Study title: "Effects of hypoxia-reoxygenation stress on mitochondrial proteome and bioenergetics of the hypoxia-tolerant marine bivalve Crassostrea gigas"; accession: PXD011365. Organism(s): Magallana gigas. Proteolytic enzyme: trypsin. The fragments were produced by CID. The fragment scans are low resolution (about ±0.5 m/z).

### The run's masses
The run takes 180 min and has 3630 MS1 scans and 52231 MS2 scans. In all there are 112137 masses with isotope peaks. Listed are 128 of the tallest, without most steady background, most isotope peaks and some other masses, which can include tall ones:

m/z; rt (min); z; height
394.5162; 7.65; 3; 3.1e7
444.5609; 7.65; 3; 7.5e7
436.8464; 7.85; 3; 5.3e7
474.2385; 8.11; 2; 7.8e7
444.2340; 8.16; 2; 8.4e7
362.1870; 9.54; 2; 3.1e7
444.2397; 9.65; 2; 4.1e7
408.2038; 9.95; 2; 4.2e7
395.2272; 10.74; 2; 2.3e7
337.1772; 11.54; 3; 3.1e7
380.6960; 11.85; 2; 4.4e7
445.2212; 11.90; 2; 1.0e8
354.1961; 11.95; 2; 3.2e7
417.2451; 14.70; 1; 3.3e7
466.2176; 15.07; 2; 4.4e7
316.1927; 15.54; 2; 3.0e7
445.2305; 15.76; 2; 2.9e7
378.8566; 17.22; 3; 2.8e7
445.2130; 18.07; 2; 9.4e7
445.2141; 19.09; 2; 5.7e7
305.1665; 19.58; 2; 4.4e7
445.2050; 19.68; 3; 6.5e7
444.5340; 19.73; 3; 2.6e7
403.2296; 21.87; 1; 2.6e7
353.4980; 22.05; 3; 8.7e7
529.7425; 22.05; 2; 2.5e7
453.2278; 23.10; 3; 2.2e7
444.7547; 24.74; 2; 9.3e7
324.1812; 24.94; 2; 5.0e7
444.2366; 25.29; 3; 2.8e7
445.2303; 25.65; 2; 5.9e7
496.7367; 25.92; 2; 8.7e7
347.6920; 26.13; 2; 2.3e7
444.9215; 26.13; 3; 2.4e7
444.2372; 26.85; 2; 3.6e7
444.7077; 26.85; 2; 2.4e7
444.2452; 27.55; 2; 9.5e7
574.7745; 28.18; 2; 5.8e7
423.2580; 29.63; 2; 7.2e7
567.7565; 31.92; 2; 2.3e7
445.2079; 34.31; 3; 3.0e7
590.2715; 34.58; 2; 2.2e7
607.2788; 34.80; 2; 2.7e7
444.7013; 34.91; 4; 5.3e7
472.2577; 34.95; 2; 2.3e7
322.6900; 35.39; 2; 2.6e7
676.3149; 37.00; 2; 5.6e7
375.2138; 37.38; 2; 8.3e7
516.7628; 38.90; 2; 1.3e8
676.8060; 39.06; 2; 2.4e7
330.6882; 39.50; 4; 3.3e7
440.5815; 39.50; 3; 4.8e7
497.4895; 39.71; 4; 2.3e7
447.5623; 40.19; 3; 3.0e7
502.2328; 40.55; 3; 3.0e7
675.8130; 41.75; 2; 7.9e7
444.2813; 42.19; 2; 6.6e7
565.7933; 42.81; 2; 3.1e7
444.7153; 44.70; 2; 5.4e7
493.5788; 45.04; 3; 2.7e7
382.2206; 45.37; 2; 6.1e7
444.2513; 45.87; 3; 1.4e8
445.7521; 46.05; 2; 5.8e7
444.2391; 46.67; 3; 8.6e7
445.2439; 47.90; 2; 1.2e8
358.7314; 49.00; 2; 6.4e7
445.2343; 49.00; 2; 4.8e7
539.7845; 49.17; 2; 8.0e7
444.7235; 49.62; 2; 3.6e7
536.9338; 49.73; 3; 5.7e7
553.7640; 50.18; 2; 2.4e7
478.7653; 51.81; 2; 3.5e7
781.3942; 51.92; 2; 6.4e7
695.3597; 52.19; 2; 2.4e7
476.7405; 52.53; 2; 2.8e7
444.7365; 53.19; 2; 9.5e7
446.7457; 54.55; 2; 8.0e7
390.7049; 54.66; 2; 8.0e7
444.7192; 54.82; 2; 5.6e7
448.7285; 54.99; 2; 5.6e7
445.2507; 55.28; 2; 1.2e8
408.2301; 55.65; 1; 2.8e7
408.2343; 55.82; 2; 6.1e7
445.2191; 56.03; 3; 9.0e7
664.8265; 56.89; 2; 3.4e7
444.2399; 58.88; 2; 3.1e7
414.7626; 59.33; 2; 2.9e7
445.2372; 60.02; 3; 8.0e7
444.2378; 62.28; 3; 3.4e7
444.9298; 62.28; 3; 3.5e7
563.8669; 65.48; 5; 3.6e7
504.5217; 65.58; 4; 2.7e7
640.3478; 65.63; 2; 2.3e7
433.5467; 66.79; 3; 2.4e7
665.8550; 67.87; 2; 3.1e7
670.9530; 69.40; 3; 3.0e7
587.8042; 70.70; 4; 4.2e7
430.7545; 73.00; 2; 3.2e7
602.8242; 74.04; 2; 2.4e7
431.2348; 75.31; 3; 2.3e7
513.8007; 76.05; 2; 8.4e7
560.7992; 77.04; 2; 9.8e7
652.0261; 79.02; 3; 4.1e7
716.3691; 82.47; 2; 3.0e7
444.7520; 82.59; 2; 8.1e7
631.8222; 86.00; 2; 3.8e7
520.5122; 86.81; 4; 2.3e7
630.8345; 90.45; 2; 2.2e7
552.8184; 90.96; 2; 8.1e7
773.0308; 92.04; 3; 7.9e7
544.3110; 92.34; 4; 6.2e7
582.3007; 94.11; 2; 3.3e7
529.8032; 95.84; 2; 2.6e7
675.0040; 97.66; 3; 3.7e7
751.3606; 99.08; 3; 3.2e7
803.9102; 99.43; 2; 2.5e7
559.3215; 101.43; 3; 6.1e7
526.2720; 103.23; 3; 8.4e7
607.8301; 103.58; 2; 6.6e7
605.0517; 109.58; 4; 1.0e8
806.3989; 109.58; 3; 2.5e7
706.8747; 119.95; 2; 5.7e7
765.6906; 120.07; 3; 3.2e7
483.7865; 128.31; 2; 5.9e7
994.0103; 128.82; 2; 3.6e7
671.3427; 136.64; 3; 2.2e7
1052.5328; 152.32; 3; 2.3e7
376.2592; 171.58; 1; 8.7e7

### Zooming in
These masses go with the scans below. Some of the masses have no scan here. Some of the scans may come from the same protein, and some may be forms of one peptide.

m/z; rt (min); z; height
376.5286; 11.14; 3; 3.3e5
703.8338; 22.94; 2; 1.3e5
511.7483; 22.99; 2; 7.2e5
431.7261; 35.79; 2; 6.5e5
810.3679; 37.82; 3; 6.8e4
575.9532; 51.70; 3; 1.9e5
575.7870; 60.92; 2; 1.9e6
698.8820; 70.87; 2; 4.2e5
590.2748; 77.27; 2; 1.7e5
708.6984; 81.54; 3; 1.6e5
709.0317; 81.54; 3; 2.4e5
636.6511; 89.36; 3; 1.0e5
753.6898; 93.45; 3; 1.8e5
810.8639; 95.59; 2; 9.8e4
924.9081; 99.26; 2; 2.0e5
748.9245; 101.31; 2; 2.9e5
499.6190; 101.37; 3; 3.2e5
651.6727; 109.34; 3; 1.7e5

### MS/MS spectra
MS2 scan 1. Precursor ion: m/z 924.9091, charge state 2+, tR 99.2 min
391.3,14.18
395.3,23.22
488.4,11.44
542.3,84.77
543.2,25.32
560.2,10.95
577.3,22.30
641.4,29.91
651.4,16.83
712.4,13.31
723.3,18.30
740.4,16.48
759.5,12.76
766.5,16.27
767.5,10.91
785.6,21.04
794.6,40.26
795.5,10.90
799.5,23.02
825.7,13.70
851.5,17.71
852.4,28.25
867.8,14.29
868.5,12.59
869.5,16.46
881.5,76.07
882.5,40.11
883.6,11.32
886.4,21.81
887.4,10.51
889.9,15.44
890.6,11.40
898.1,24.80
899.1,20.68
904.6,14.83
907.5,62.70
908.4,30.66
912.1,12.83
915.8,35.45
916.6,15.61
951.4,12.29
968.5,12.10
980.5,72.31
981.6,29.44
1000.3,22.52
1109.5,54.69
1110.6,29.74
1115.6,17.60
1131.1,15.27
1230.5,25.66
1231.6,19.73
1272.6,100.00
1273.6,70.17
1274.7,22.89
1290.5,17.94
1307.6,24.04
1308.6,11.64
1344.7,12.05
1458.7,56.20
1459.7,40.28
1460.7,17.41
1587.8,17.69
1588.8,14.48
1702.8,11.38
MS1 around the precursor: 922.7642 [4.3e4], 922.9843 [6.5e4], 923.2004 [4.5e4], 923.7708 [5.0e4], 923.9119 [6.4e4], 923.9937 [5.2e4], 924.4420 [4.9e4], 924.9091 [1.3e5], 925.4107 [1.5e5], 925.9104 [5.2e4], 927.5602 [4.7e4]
Peptide call: FNEGEYEVDDYEIVK - 0.99
Peak identities: y4+ 488.4, y5+ 651.4, y6+ 766.5, y7+ 881.5, y8+ 980.5, y9+ 1109.5, y10+ 1272.6, y12+ 1458.7, y13+ 1587.8, y13++ 794.6, y14++ 851.5, b5+ 577.3, b6+ 740.4, b8+ 968.5, b14+ 1702.8, b5-NH3+ 560.2, b6-NH3+ 723.3, b7-NH3+ 852.4, b8-NH3+ 951.4, prec-H2O++ 915.8, y7+ iso1 882.5, y8+ iso1 981.6, y9+ iso1 1110.6, y10+ iso1 1273.6, y12+ iso1 1459.7, y13+ iso1 1588.8

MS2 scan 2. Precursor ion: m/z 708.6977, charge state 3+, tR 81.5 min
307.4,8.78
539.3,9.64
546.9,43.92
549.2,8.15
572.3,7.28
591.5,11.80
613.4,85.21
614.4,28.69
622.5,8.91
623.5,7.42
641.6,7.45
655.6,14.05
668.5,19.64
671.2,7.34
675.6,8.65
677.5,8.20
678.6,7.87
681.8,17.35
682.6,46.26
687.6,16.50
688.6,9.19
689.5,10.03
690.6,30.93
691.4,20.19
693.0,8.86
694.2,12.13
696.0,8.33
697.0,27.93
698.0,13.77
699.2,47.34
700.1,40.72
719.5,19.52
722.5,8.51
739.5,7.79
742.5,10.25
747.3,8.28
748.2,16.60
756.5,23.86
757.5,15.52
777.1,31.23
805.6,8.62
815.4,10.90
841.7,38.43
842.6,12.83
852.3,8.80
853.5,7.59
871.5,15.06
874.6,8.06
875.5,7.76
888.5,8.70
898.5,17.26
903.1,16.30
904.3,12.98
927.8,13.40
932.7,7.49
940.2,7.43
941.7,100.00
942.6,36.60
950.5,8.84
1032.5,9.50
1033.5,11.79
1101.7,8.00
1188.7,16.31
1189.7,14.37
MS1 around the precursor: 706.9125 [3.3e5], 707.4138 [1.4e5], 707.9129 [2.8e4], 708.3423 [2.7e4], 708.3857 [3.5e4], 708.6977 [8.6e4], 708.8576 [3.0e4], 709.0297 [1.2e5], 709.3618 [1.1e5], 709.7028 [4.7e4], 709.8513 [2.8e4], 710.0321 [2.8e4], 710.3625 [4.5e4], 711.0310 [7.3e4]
Peptide call: LESLEDQKPENEVPVEIR - 0.90
Peak identities: y5+ 613.4, y5++ 307.4, y7+ 841.7, y10++ 591.5, y11++ 655.6, y12++ 719.5, y13++ 777.1, y16++ 941.7, y17+++ 671.2, b5+ 572.3, b6+ 687.6, b7+ 815.4, b13++ 756.5, y16-H2O++ 932.7, y5+ iso1 614.4, b6+ iso1 688.6, y7+ iso1 842.6

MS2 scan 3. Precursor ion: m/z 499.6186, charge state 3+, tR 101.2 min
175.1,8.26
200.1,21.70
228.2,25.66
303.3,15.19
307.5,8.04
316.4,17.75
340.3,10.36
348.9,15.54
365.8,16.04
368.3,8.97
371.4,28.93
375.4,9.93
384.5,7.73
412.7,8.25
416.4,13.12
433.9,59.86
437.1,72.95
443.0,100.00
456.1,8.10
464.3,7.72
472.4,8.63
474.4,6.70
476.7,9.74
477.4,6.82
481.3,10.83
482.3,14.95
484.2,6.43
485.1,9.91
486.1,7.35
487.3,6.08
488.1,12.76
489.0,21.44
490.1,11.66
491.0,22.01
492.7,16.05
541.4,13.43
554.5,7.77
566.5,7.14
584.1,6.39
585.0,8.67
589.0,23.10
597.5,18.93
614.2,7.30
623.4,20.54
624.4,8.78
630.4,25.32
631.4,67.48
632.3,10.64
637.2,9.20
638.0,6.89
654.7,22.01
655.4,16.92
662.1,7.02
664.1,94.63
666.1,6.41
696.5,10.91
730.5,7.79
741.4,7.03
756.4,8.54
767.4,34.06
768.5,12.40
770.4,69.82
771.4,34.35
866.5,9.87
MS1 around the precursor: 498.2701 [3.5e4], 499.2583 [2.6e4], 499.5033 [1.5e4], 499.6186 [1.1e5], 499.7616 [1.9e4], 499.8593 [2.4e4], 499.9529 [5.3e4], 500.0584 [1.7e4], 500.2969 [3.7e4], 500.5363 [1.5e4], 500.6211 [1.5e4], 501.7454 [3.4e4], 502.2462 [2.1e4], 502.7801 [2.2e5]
Peptide call: VAPLTDGLVQSLQR - 0.99
Peak identities: y1+ 175.1, y2+ 303.3, y3+ 416.4, y5+ 631.4, y5++ 316.4, y6+ 730.5, y6++ 365.8, y12++ 664.1, b5+ 482.3, b8+ 767.4, b8++ 384.5, b9+ 866.5, b9++ 433.9, b11++ 541.4, b13++ 662.1, b5-H2O+ 464.3, b8-H2O++ 375.4, b10-H2O++ 489.0, b12-H2O++ 589.0, y5+ iso1 632.3, b8+ iso1 768.5

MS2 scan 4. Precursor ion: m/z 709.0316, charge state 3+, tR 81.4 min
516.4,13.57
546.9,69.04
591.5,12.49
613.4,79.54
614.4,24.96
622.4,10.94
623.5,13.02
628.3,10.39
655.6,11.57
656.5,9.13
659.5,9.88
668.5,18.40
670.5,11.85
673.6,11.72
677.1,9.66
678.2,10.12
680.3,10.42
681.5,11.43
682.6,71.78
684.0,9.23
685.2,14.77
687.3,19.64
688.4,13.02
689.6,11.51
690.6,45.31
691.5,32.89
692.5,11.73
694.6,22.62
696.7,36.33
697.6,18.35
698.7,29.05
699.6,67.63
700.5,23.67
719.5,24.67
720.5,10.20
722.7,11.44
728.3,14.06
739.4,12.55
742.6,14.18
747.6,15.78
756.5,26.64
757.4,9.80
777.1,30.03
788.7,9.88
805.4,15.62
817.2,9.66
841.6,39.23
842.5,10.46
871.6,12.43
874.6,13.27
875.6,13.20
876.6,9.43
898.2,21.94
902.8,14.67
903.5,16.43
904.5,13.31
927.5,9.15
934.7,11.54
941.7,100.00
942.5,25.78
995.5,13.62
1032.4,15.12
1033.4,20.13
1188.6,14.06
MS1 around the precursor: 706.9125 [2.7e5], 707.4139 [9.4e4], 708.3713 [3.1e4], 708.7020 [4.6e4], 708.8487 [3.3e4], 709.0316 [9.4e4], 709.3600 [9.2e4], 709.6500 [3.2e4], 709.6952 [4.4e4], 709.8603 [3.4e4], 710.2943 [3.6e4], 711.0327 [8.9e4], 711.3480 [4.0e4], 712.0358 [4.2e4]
Peptide call: LESLEDQKPENEVPVEIR selected as M+1 - 0.98
Peak identities: y4+ 516.4, y5+ 613.4, y10++ 591.5, y11++ 655.6, y12++ 719.5, y13++ 777.1, y15++ 898.2, y16++ 941.7, b6+ 687.3, b13++ 756.5, y7+ or y14++ 841.6, y5+ iso1 614.4

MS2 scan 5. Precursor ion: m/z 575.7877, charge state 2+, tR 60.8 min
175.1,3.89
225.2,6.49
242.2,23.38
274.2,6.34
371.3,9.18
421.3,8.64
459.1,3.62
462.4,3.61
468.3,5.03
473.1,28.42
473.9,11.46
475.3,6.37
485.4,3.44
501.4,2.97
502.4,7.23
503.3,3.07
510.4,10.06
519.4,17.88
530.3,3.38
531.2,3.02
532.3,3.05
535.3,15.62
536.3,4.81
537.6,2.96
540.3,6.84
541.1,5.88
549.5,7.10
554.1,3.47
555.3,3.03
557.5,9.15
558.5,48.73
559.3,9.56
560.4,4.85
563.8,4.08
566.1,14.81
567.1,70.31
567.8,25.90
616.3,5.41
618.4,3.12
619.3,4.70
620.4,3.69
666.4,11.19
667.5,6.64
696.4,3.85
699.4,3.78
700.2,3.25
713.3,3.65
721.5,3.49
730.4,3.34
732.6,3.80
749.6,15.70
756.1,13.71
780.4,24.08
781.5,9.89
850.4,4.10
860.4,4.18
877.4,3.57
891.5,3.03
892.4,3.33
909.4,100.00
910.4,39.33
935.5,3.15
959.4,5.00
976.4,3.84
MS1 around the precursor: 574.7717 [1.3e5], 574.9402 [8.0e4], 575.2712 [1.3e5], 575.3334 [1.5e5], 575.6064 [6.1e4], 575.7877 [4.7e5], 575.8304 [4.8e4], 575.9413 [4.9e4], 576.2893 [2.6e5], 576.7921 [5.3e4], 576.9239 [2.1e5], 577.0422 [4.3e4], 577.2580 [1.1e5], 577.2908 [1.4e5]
Peptide call: LQENMNFVR - 0.99
Peak identities: y1+ 175.1, y2+ 274.2, y3+ 421.3, y4+ 535.3, y5+ 666.4, y6+ 780.4, y7+ 909.4, y8++ 519.4, b2+ 242.2, b3+ 371.3, b4+ 485.4, b5+ 616.3, b6+ 730.4, b7+ 877.4, b8+ 976.4, y7-H2O+ 891.5, y8-H2O++ 510.4, b2-NH3+ 225.2, b4-NH3+ 468.3, b6-NH3+ 713.3, b7-NH3+ 860.4, b8-NH3+ 959.4, prec-H2O++ 567.1, y4+ iso1 536.3, y6+ iso1 781.5, y7+ iso1 910.4

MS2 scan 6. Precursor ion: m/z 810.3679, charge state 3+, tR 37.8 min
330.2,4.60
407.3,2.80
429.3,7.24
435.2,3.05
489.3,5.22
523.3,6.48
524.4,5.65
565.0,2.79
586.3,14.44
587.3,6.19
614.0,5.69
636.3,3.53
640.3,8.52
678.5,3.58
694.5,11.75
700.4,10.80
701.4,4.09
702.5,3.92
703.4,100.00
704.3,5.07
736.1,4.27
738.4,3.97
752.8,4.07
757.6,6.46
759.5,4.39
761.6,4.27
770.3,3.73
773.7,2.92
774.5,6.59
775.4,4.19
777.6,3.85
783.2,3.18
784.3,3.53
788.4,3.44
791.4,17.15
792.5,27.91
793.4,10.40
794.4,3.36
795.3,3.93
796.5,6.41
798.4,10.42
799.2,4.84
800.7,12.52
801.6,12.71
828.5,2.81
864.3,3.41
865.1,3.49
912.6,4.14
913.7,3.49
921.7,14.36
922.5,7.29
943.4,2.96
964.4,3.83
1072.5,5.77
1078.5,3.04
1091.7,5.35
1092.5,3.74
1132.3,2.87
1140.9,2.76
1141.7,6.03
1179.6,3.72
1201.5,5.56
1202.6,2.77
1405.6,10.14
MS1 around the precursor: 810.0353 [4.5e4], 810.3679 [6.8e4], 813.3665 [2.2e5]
Peptide call: VDEKNPSNENVEDEQNPNEVK selected as M+2 - 0.45; VDEKN(deam)PSNENVEDEQNPNEVK selected as M+1 - 0.20; VDEKNPSN(deam)ENVEDEQNPNEVK selected as M+1 - 0.15; VDEKNPSNEN(deam)VEDEQNPNEVK selected as M+1 - 0.15
Either deamidation, or the instrument picked a heavier isotope.
Peak identities, taking the likeliest candidate: y4+ 489.3, y6+ 700.4, y7+ 828.5, y9+ 1072.5, y10+ 1201.5, b7+ 770.3, b11++ 614.0, b12++ 678.5, b14++ 800.7, b14-H2O++ 791.4, y5+ or b5+ 586.3, y16++ or b16++ 921.7, y6+ iso1 701.4, y10+ iso1 1202.6

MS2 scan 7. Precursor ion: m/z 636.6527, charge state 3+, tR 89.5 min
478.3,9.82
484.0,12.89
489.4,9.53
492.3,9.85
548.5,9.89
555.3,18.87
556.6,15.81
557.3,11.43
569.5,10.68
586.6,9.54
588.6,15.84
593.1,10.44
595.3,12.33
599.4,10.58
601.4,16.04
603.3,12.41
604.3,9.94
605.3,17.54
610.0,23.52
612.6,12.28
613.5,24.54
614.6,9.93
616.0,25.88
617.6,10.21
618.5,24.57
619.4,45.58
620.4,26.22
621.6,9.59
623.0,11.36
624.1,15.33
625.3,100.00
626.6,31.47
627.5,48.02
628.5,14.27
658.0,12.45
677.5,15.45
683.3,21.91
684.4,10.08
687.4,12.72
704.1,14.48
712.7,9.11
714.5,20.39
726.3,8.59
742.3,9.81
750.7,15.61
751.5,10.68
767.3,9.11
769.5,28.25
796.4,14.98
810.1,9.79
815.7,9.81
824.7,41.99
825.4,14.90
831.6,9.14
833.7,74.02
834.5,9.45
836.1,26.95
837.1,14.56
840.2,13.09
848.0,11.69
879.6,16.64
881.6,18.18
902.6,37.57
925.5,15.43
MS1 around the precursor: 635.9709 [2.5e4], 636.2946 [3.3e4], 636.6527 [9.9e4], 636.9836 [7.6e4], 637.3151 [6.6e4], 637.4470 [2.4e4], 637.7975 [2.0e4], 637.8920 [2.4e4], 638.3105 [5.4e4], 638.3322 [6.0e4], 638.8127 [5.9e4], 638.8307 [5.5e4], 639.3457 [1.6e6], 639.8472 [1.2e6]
Peptide call: NQQLQHAYELQFFNK - 0.99
Peak identities: y4+ 555.3, y5+ 683.3, y6+ 796.4, y7+ 925.5, y12++ 769.5, y13++ 833.7, b8++ 492.3, b10++ 613.5, b11++ 677.5, b13++ 824.7, b14++ 881.6, y5+ iso1 684.4

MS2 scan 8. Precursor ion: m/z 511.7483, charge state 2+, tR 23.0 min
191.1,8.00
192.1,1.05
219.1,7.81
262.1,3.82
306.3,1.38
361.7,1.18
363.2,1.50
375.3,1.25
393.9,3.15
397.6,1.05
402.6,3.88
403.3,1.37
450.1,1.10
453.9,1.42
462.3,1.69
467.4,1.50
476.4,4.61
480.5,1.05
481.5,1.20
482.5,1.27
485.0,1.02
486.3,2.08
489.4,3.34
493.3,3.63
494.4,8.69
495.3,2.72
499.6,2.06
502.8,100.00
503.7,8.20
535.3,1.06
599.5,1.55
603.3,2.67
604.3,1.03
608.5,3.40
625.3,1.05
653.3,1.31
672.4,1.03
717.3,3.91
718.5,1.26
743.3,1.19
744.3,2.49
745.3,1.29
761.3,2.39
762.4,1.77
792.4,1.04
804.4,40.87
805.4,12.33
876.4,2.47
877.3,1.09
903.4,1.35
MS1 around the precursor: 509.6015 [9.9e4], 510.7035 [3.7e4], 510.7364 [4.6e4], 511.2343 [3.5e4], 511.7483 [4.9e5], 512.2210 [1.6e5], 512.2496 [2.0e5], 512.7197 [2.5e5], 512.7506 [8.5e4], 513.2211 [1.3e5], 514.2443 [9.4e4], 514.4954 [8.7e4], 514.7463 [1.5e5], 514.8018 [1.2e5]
Peptide call: AFSNNNIDK - 0.99
Peak identities: y2+ 262.1, y4+ 489.4, y5+ 603.3, y6+ 717.3, y7+ 804.4, y7++ 402.6, y8++ 476.4, b2+ 219.1, b7+ 761.3, b8+ 876.4, b7-NH3+ 744.3, a2+ 191.1, prec-H2O++ 502.8, y5+ iso1 604.3, y6+ iso1 718.5, b7-NH3+ iso1 745.3, y7+ iso1 805.4, b8+ iso1 877.3

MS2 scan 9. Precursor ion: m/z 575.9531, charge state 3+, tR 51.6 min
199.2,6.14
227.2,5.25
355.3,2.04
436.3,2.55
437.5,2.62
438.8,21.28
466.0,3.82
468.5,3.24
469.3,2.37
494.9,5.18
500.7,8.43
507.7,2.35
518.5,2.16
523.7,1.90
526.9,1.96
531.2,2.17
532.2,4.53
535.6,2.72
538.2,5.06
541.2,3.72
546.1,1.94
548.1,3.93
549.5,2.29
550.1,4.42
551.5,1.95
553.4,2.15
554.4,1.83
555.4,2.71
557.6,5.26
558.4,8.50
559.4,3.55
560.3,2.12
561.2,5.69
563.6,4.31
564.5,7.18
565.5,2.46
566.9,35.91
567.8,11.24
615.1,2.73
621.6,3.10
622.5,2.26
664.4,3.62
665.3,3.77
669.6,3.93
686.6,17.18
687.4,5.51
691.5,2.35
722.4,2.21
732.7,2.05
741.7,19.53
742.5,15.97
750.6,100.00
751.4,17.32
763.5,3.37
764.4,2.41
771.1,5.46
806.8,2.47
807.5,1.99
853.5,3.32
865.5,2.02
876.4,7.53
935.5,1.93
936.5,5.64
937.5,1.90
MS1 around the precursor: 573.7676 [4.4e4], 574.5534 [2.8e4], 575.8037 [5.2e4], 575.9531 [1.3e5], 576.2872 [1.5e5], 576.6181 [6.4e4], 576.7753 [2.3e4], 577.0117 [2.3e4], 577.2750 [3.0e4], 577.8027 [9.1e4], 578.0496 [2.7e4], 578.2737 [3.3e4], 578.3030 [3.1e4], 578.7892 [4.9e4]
Peptide call: LIQEDIYEAHEHTK - 0.99
Peak identities: y6+ 722.4, y8++ 507.7, y11++ 686.6, y12++ 750.6, y12+++ 500.7, b2+ 227.2, b3+ 355.3, a2+ 199.2, y12-H2O++ or y12-NH3++ 741.7

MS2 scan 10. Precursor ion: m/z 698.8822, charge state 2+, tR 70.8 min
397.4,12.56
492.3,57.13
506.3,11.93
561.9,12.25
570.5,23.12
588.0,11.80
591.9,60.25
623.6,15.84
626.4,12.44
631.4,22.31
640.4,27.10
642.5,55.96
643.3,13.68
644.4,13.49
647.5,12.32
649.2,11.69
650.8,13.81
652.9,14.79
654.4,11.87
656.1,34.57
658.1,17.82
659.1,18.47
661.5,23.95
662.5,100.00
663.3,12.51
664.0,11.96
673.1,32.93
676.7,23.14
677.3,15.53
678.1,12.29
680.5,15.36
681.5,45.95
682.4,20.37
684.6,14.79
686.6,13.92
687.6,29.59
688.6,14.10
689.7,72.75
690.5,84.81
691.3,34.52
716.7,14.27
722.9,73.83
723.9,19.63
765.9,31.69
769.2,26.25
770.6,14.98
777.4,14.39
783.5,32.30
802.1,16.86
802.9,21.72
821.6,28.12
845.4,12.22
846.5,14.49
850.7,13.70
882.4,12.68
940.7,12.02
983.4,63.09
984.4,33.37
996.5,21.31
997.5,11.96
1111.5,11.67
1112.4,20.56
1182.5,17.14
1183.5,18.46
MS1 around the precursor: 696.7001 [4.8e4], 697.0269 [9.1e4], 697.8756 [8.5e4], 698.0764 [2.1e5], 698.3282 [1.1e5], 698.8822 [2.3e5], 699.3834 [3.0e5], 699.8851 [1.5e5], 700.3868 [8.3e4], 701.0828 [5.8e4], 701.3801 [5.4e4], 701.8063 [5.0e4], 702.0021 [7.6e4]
Peptide call: unidentified

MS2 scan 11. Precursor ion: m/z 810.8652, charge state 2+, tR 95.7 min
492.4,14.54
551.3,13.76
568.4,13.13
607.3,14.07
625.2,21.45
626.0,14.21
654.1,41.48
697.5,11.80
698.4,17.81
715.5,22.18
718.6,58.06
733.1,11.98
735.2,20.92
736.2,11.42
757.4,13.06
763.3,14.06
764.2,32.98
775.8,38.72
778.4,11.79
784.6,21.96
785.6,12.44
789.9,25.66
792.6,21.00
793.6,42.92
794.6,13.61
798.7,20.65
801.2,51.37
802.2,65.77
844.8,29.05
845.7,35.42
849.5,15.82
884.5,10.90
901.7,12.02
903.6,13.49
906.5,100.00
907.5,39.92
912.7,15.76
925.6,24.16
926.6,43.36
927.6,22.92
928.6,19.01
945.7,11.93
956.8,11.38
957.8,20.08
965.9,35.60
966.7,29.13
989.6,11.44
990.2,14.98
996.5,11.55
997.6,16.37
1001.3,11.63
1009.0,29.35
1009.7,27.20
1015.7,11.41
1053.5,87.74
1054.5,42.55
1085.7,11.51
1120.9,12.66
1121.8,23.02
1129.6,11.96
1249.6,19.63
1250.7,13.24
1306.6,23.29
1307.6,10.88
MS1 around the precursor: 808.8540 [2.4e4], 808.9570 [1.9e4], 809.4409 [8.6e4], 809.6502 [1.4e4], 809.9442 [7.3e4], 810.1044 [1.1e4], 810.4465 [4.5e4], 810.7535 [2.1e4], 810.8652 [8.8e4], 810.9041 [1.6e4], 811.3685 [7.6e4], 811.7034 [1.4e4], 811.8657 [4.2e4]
Peptide call: GQEGPVFGNQDMWR - 0.99
Peak identities: y3+ 492.4, y4+ 607.3, y5+ 735.2, y6+ 849.5, y7+ 906.5, y8+ 1053.5, y10+ 1249.6, y11+ 1306.6, y11++ 654.1, y12++ 718.6, b6+ 568.4, b7+ 715.5, b11+ 1129.6, b6-NH3+ 551.3, b7-H2O+ 697.5, b7-NH3+ 698.4, b10-H2O+ 996.5, b10-NH3+ 997.6, prec-H2O++ 802.2, y5+ iso1 736.2, y7+ iso1 907.5, y8+ iso1 1054.5, y10+ iso1 1250.7, y11+ iso1 1307.6

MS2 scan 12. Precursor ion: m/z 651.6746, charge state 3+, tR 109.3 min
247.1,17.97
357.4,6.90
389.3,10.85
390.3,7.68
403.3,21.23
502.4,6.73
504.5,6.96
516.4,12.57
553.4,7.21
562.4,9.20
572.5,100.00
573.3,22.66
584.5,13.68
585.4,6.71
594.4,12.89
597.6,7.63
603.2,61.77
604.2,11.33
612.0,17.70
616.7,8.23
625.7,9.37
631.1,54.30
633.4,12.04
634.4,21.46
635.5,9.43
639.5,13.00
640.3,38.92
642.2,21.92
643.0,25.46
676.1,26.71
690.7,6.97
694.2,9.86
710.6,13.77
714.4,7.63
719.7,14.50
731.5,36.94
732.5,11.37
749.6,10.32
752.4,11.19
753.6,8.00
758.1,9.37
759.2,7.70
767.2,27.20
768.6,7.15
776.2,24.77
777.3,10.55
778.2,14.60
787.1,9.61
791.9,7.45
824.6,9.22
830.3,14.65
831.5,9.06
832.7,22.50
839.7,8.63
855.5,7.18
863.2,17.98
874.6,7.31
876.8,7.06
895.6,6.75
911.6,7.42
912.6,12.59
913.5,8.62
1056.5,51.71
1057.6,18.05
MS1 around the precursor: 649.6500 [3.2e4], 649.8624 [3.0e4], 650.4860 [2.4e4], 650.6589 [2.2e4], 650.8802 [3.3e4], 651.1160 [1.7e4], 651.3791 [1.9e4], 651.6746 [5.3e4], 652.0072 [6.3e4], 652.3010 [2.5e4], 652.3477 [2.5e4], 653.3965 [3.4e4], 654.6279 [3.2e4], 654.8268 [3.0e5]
Peptide call: DLNLIHQSDSVQSIIDR - 0.99
Peak identities: y3+ 403.3, y4+ 516.4, y5+ 603.2, y6+ 731.5, y7+ 830.3, y13++ 749.6, y15++ 863.2, b10++ 562.4, b11++ 612.0, b12++ 676.1, b13++ 719.7, b14++ 776.2, b15++ 832.7, y6-NH3+ 714.4, b10-H2O++ 553.4, y5+ iso1 604.2, y6+ iso1 732.5

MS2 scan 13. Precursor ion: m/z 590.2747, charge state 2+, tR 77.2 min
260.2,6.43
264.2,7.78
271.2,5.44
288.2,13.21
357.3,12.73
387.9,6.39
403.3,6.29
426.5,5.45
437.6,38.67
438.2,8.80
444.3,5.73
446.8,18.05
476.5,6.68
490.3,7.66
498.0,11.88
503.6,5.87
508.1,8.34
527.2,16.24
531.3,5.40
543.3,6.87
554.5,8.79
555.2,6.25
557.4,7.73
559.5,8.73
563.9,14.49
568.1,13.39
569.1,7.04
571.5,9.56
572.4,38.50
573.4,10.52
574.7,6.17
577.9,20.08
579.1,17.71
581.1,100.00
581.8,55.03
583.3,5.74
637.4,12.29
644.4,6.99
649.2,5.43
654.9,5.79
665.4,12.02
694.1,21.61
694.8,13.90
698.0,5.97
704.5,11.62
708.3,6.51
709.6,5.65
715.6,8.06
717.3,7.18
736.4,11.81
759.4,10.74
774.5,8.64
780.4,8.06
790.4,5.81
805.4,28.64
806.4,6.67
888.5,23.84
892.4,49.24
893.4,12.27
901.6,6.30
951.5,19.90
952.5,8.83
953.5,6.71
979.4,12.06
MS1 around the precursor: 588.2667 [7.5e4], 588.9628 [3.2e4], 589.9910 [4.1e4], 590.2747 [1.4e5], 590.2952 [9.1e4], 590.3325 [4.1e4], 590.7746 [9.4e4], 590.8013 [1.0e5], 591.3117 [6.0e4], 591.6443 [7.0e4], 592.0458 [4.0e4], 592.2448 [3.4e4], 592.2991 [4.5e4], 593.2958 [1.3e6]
Peptide call: WTSPEAAFDR - 0.90
Peak identities: y4+ 508.1, y6+ 708.3, y7+ 805.4, y7++ 403.3, y8+ 892.4, y8++ 446.8, b2+ 288.2, y4-H2O+ 490.3, b3-H2O+ 357.3, b5-H2O+ 583.3, a2+ 260.2, a4+ 444.3, prec-H2O++ 581.1, y7+ iso1 806.4, y8+ iso1 893.4

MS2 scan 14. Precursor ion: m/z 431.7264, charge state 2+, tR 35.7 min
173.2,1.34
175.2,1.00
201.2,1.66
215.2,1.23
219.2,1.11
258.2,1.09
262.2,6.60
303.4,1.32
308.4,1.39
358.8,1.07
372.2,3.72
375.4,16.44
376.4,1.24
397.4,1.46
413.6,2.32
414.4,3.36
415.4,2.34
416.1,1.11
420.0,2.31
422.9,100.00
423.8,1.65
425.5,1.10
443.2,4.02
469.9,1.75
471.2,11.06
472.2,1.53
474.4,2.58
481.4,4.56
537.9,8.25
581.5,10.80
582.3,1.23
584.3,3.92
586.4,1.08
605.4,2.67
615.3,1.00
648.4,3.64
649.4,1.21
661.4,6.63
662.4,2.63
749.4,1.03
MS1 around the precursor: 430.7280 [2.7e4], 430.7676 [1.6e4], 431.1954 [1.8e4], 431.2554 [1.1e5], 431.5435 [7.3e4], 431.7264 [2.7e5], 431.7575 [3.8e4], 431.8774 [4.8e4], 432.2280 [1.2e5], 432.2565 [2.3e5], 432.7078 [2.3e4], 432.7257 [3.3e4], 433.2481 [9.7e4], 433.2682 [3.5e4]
Peptide call: QEMVLSR - 0.95
Peak identities: y2+ 262.2, y3+ 375.4, y4+ 474.4, y5+ 605.4, b3-NH3+ 372.2, b4-NH3+ 471.2, b5-NH3+ 584.3, prec-H2O++ 422.9, y3+ iso1 376.4, b4-NH3+ iso1 472.2

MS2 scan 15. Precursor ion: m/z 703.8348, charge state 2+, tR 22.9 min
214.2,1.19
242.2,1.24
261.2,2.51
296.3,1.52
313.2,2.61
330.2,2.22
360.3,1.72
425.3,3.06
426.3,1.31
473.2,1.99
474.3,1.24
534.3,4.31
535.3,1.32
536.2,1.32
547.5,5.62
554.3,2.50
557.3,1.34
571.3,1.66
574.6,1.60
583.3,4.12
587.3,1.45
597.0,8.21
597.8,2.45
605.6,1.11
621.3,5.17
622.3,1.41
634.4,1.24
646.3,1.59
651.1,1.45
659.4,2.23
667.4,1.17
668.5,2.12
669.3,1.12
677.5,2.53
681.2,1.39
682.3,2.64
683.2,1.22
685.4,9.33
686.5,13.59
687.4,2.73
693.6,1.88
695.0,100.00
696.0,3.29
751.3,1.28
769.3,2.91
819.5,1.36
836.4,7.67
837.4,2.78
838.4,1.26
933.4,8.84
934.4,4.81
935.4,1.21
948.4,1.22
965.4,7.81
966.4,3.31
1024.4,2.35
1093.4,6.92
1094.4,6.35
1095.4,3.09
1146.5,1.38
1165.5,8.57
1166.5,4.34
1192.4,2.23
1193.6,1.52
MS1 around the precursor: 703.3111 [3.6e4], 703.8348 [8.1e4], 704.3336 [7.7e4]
Peptide call: QIAEEQSSC(pam)VNK - 0.90
Peak identities: y2+ 261.2, y4+ 534.3, y5+ 621.3, y7+ 836.4, y8+ 965.4, y10+ 1165.5, y10++ 583.3, b3+ 313.2, b4-NH3+ 425.3, b5-NH3+ 554.3, b6-NH3+ 682.3, b7-NH3+ 769.3, prec-H2O++ 695.0, y4+ iso1 535.3, y5+ iso1 622.3, b6-NH3+ iso1 683.2, y7+ iso1 837.4, y8+ iso1 966.4, y10+ iso1 1166.5

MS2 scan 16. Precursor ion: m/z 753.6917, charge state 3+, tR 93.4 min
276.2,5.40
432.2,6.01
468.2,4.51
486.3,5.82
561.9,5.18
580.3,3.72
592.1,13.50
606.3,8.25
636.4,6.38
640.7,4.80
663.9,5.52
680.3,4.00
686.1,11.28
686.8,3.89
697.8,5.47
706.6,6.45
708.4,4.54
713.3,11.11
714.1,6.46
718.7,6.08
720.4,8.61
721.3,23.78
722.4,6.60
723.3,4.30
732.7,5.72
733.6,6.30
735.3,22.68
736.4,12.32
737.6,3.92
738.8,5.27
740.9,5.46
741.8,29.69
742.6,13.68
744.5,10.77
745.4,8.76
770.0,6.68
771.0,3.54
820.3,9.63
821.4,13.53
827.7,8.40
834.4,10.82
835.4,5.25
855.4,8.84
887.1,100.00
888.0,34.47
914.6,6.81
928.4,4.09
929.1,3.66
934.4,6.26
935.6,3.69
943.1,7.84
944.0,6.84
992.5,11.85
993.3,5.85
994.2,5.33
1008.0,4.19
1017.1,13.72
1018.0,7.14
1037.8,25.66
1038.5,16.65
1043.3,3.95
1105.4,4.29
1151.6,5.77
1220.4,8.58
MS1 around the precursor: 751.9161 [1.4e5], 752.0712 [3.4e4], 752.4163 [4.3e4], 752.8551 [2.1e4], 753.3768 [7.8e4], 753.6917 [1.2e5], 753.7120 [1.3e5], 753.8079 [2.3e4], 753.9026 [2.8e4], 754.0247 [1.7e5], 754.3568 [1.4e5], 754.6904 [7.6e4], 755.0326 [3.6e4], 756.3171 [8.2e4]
Peptide call: no confident match

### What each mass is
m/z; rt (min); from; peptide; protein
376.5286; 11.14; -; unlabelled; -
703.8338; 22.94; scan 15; QIAEEQSSC(pam)VNK; J domain-containing protein (A0A8W8HLI1)
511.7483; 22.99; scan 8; AFSNNNIDK; J domain-containing protein (A0A8W8HLI1)
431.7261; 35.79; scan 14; QEMVLSR; L-type lectin-like domain-containing protein (A0A8W8P3X6)
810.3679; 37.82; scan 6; VDEKNPSNENVEDEQNPNEVK selected as M+2 (uncertain); Uncharacterized protein (A0A8W8KUJ4)
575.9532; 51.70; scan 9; LIQEDIYEAHEHTK; Tyrosine-protein kinase (A0A8W8KK71)
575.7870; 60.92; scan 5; LQENMNFVR; L-type lectin-like domain-containing protein (A0A8W8P3X6)
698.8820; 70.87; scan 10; unlabelled; -
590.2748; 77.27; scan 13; WTSPEAAFDR; Tyrosine-protein kinase (A0A8W8KK71)
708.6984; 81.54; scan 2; LESLEDQKPENEVPVEIR; Uncharacterized protein (A0A8W8KUJ4)
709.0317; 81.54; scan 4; LESLEDQKPENEVPVEIR selected as M+1; Uncharacterized protein (A0A8W8KUJ4)
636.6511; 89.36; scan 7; NQQLQHAYELQFFNK; Spectrin beta chain, brain 4 (A0A8W8I7X5)
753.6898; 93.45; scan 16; unlabelled; -
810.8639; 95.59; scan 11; GQEGPVFGNQDMWR; L-type lectin-like domain-containing protein (A0A8W8P3X6)
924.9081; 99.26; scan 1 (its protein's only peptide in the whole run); FNEGEYEVDDYEIVK; 39S ribosomal protein L41, mitochondrial (K1Q9V8) (rests on one peptide)
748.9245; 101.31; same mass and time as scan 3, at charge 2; VAPLTDGLVQSLQR; Probable D-lactate dehydrogenase, mitochondrial (A0A8W8JWW1)
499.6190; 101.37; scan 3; VAPLTDGLVQSLQR; Probable D-lactate dehydrogenase, mitochondrial (A0A8W8JWW1)
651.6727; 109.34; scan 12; DLNLIHQSDSVQSIIDR; Uncharacterized protein (A0A8W8KUJ4)

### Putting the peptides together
- Scans 2, 4, 6 and 12: 3 peptides of Uncharacterized protein (A0A8W8KUJ4, Magallana gigas). These scans cover residues 36-52, 794-811 and 885-905 of its 1211 residues.
- Scans 5, 11 and 14: 3 peptides of L-type lectin-like domain-containing protein (A0A8W8P3X6, Magallana gigas). These scans cover residues 110-123, 334-340 and 428-436 of its 494 residues.
- Scans 8 and 15: 2 peptides of J domain-containing protein (A0A8W8HLI1, Magallana gigas). These scans cover residues 150-161 and 236-244 of its 298 residues.
- Scans 9 and 13: 2 peptides of Tyrosine-protein kinase (A0A8W8KK71, Magallana gigas). These scans cover residues 378-391 and 396-405 of its 505 residues.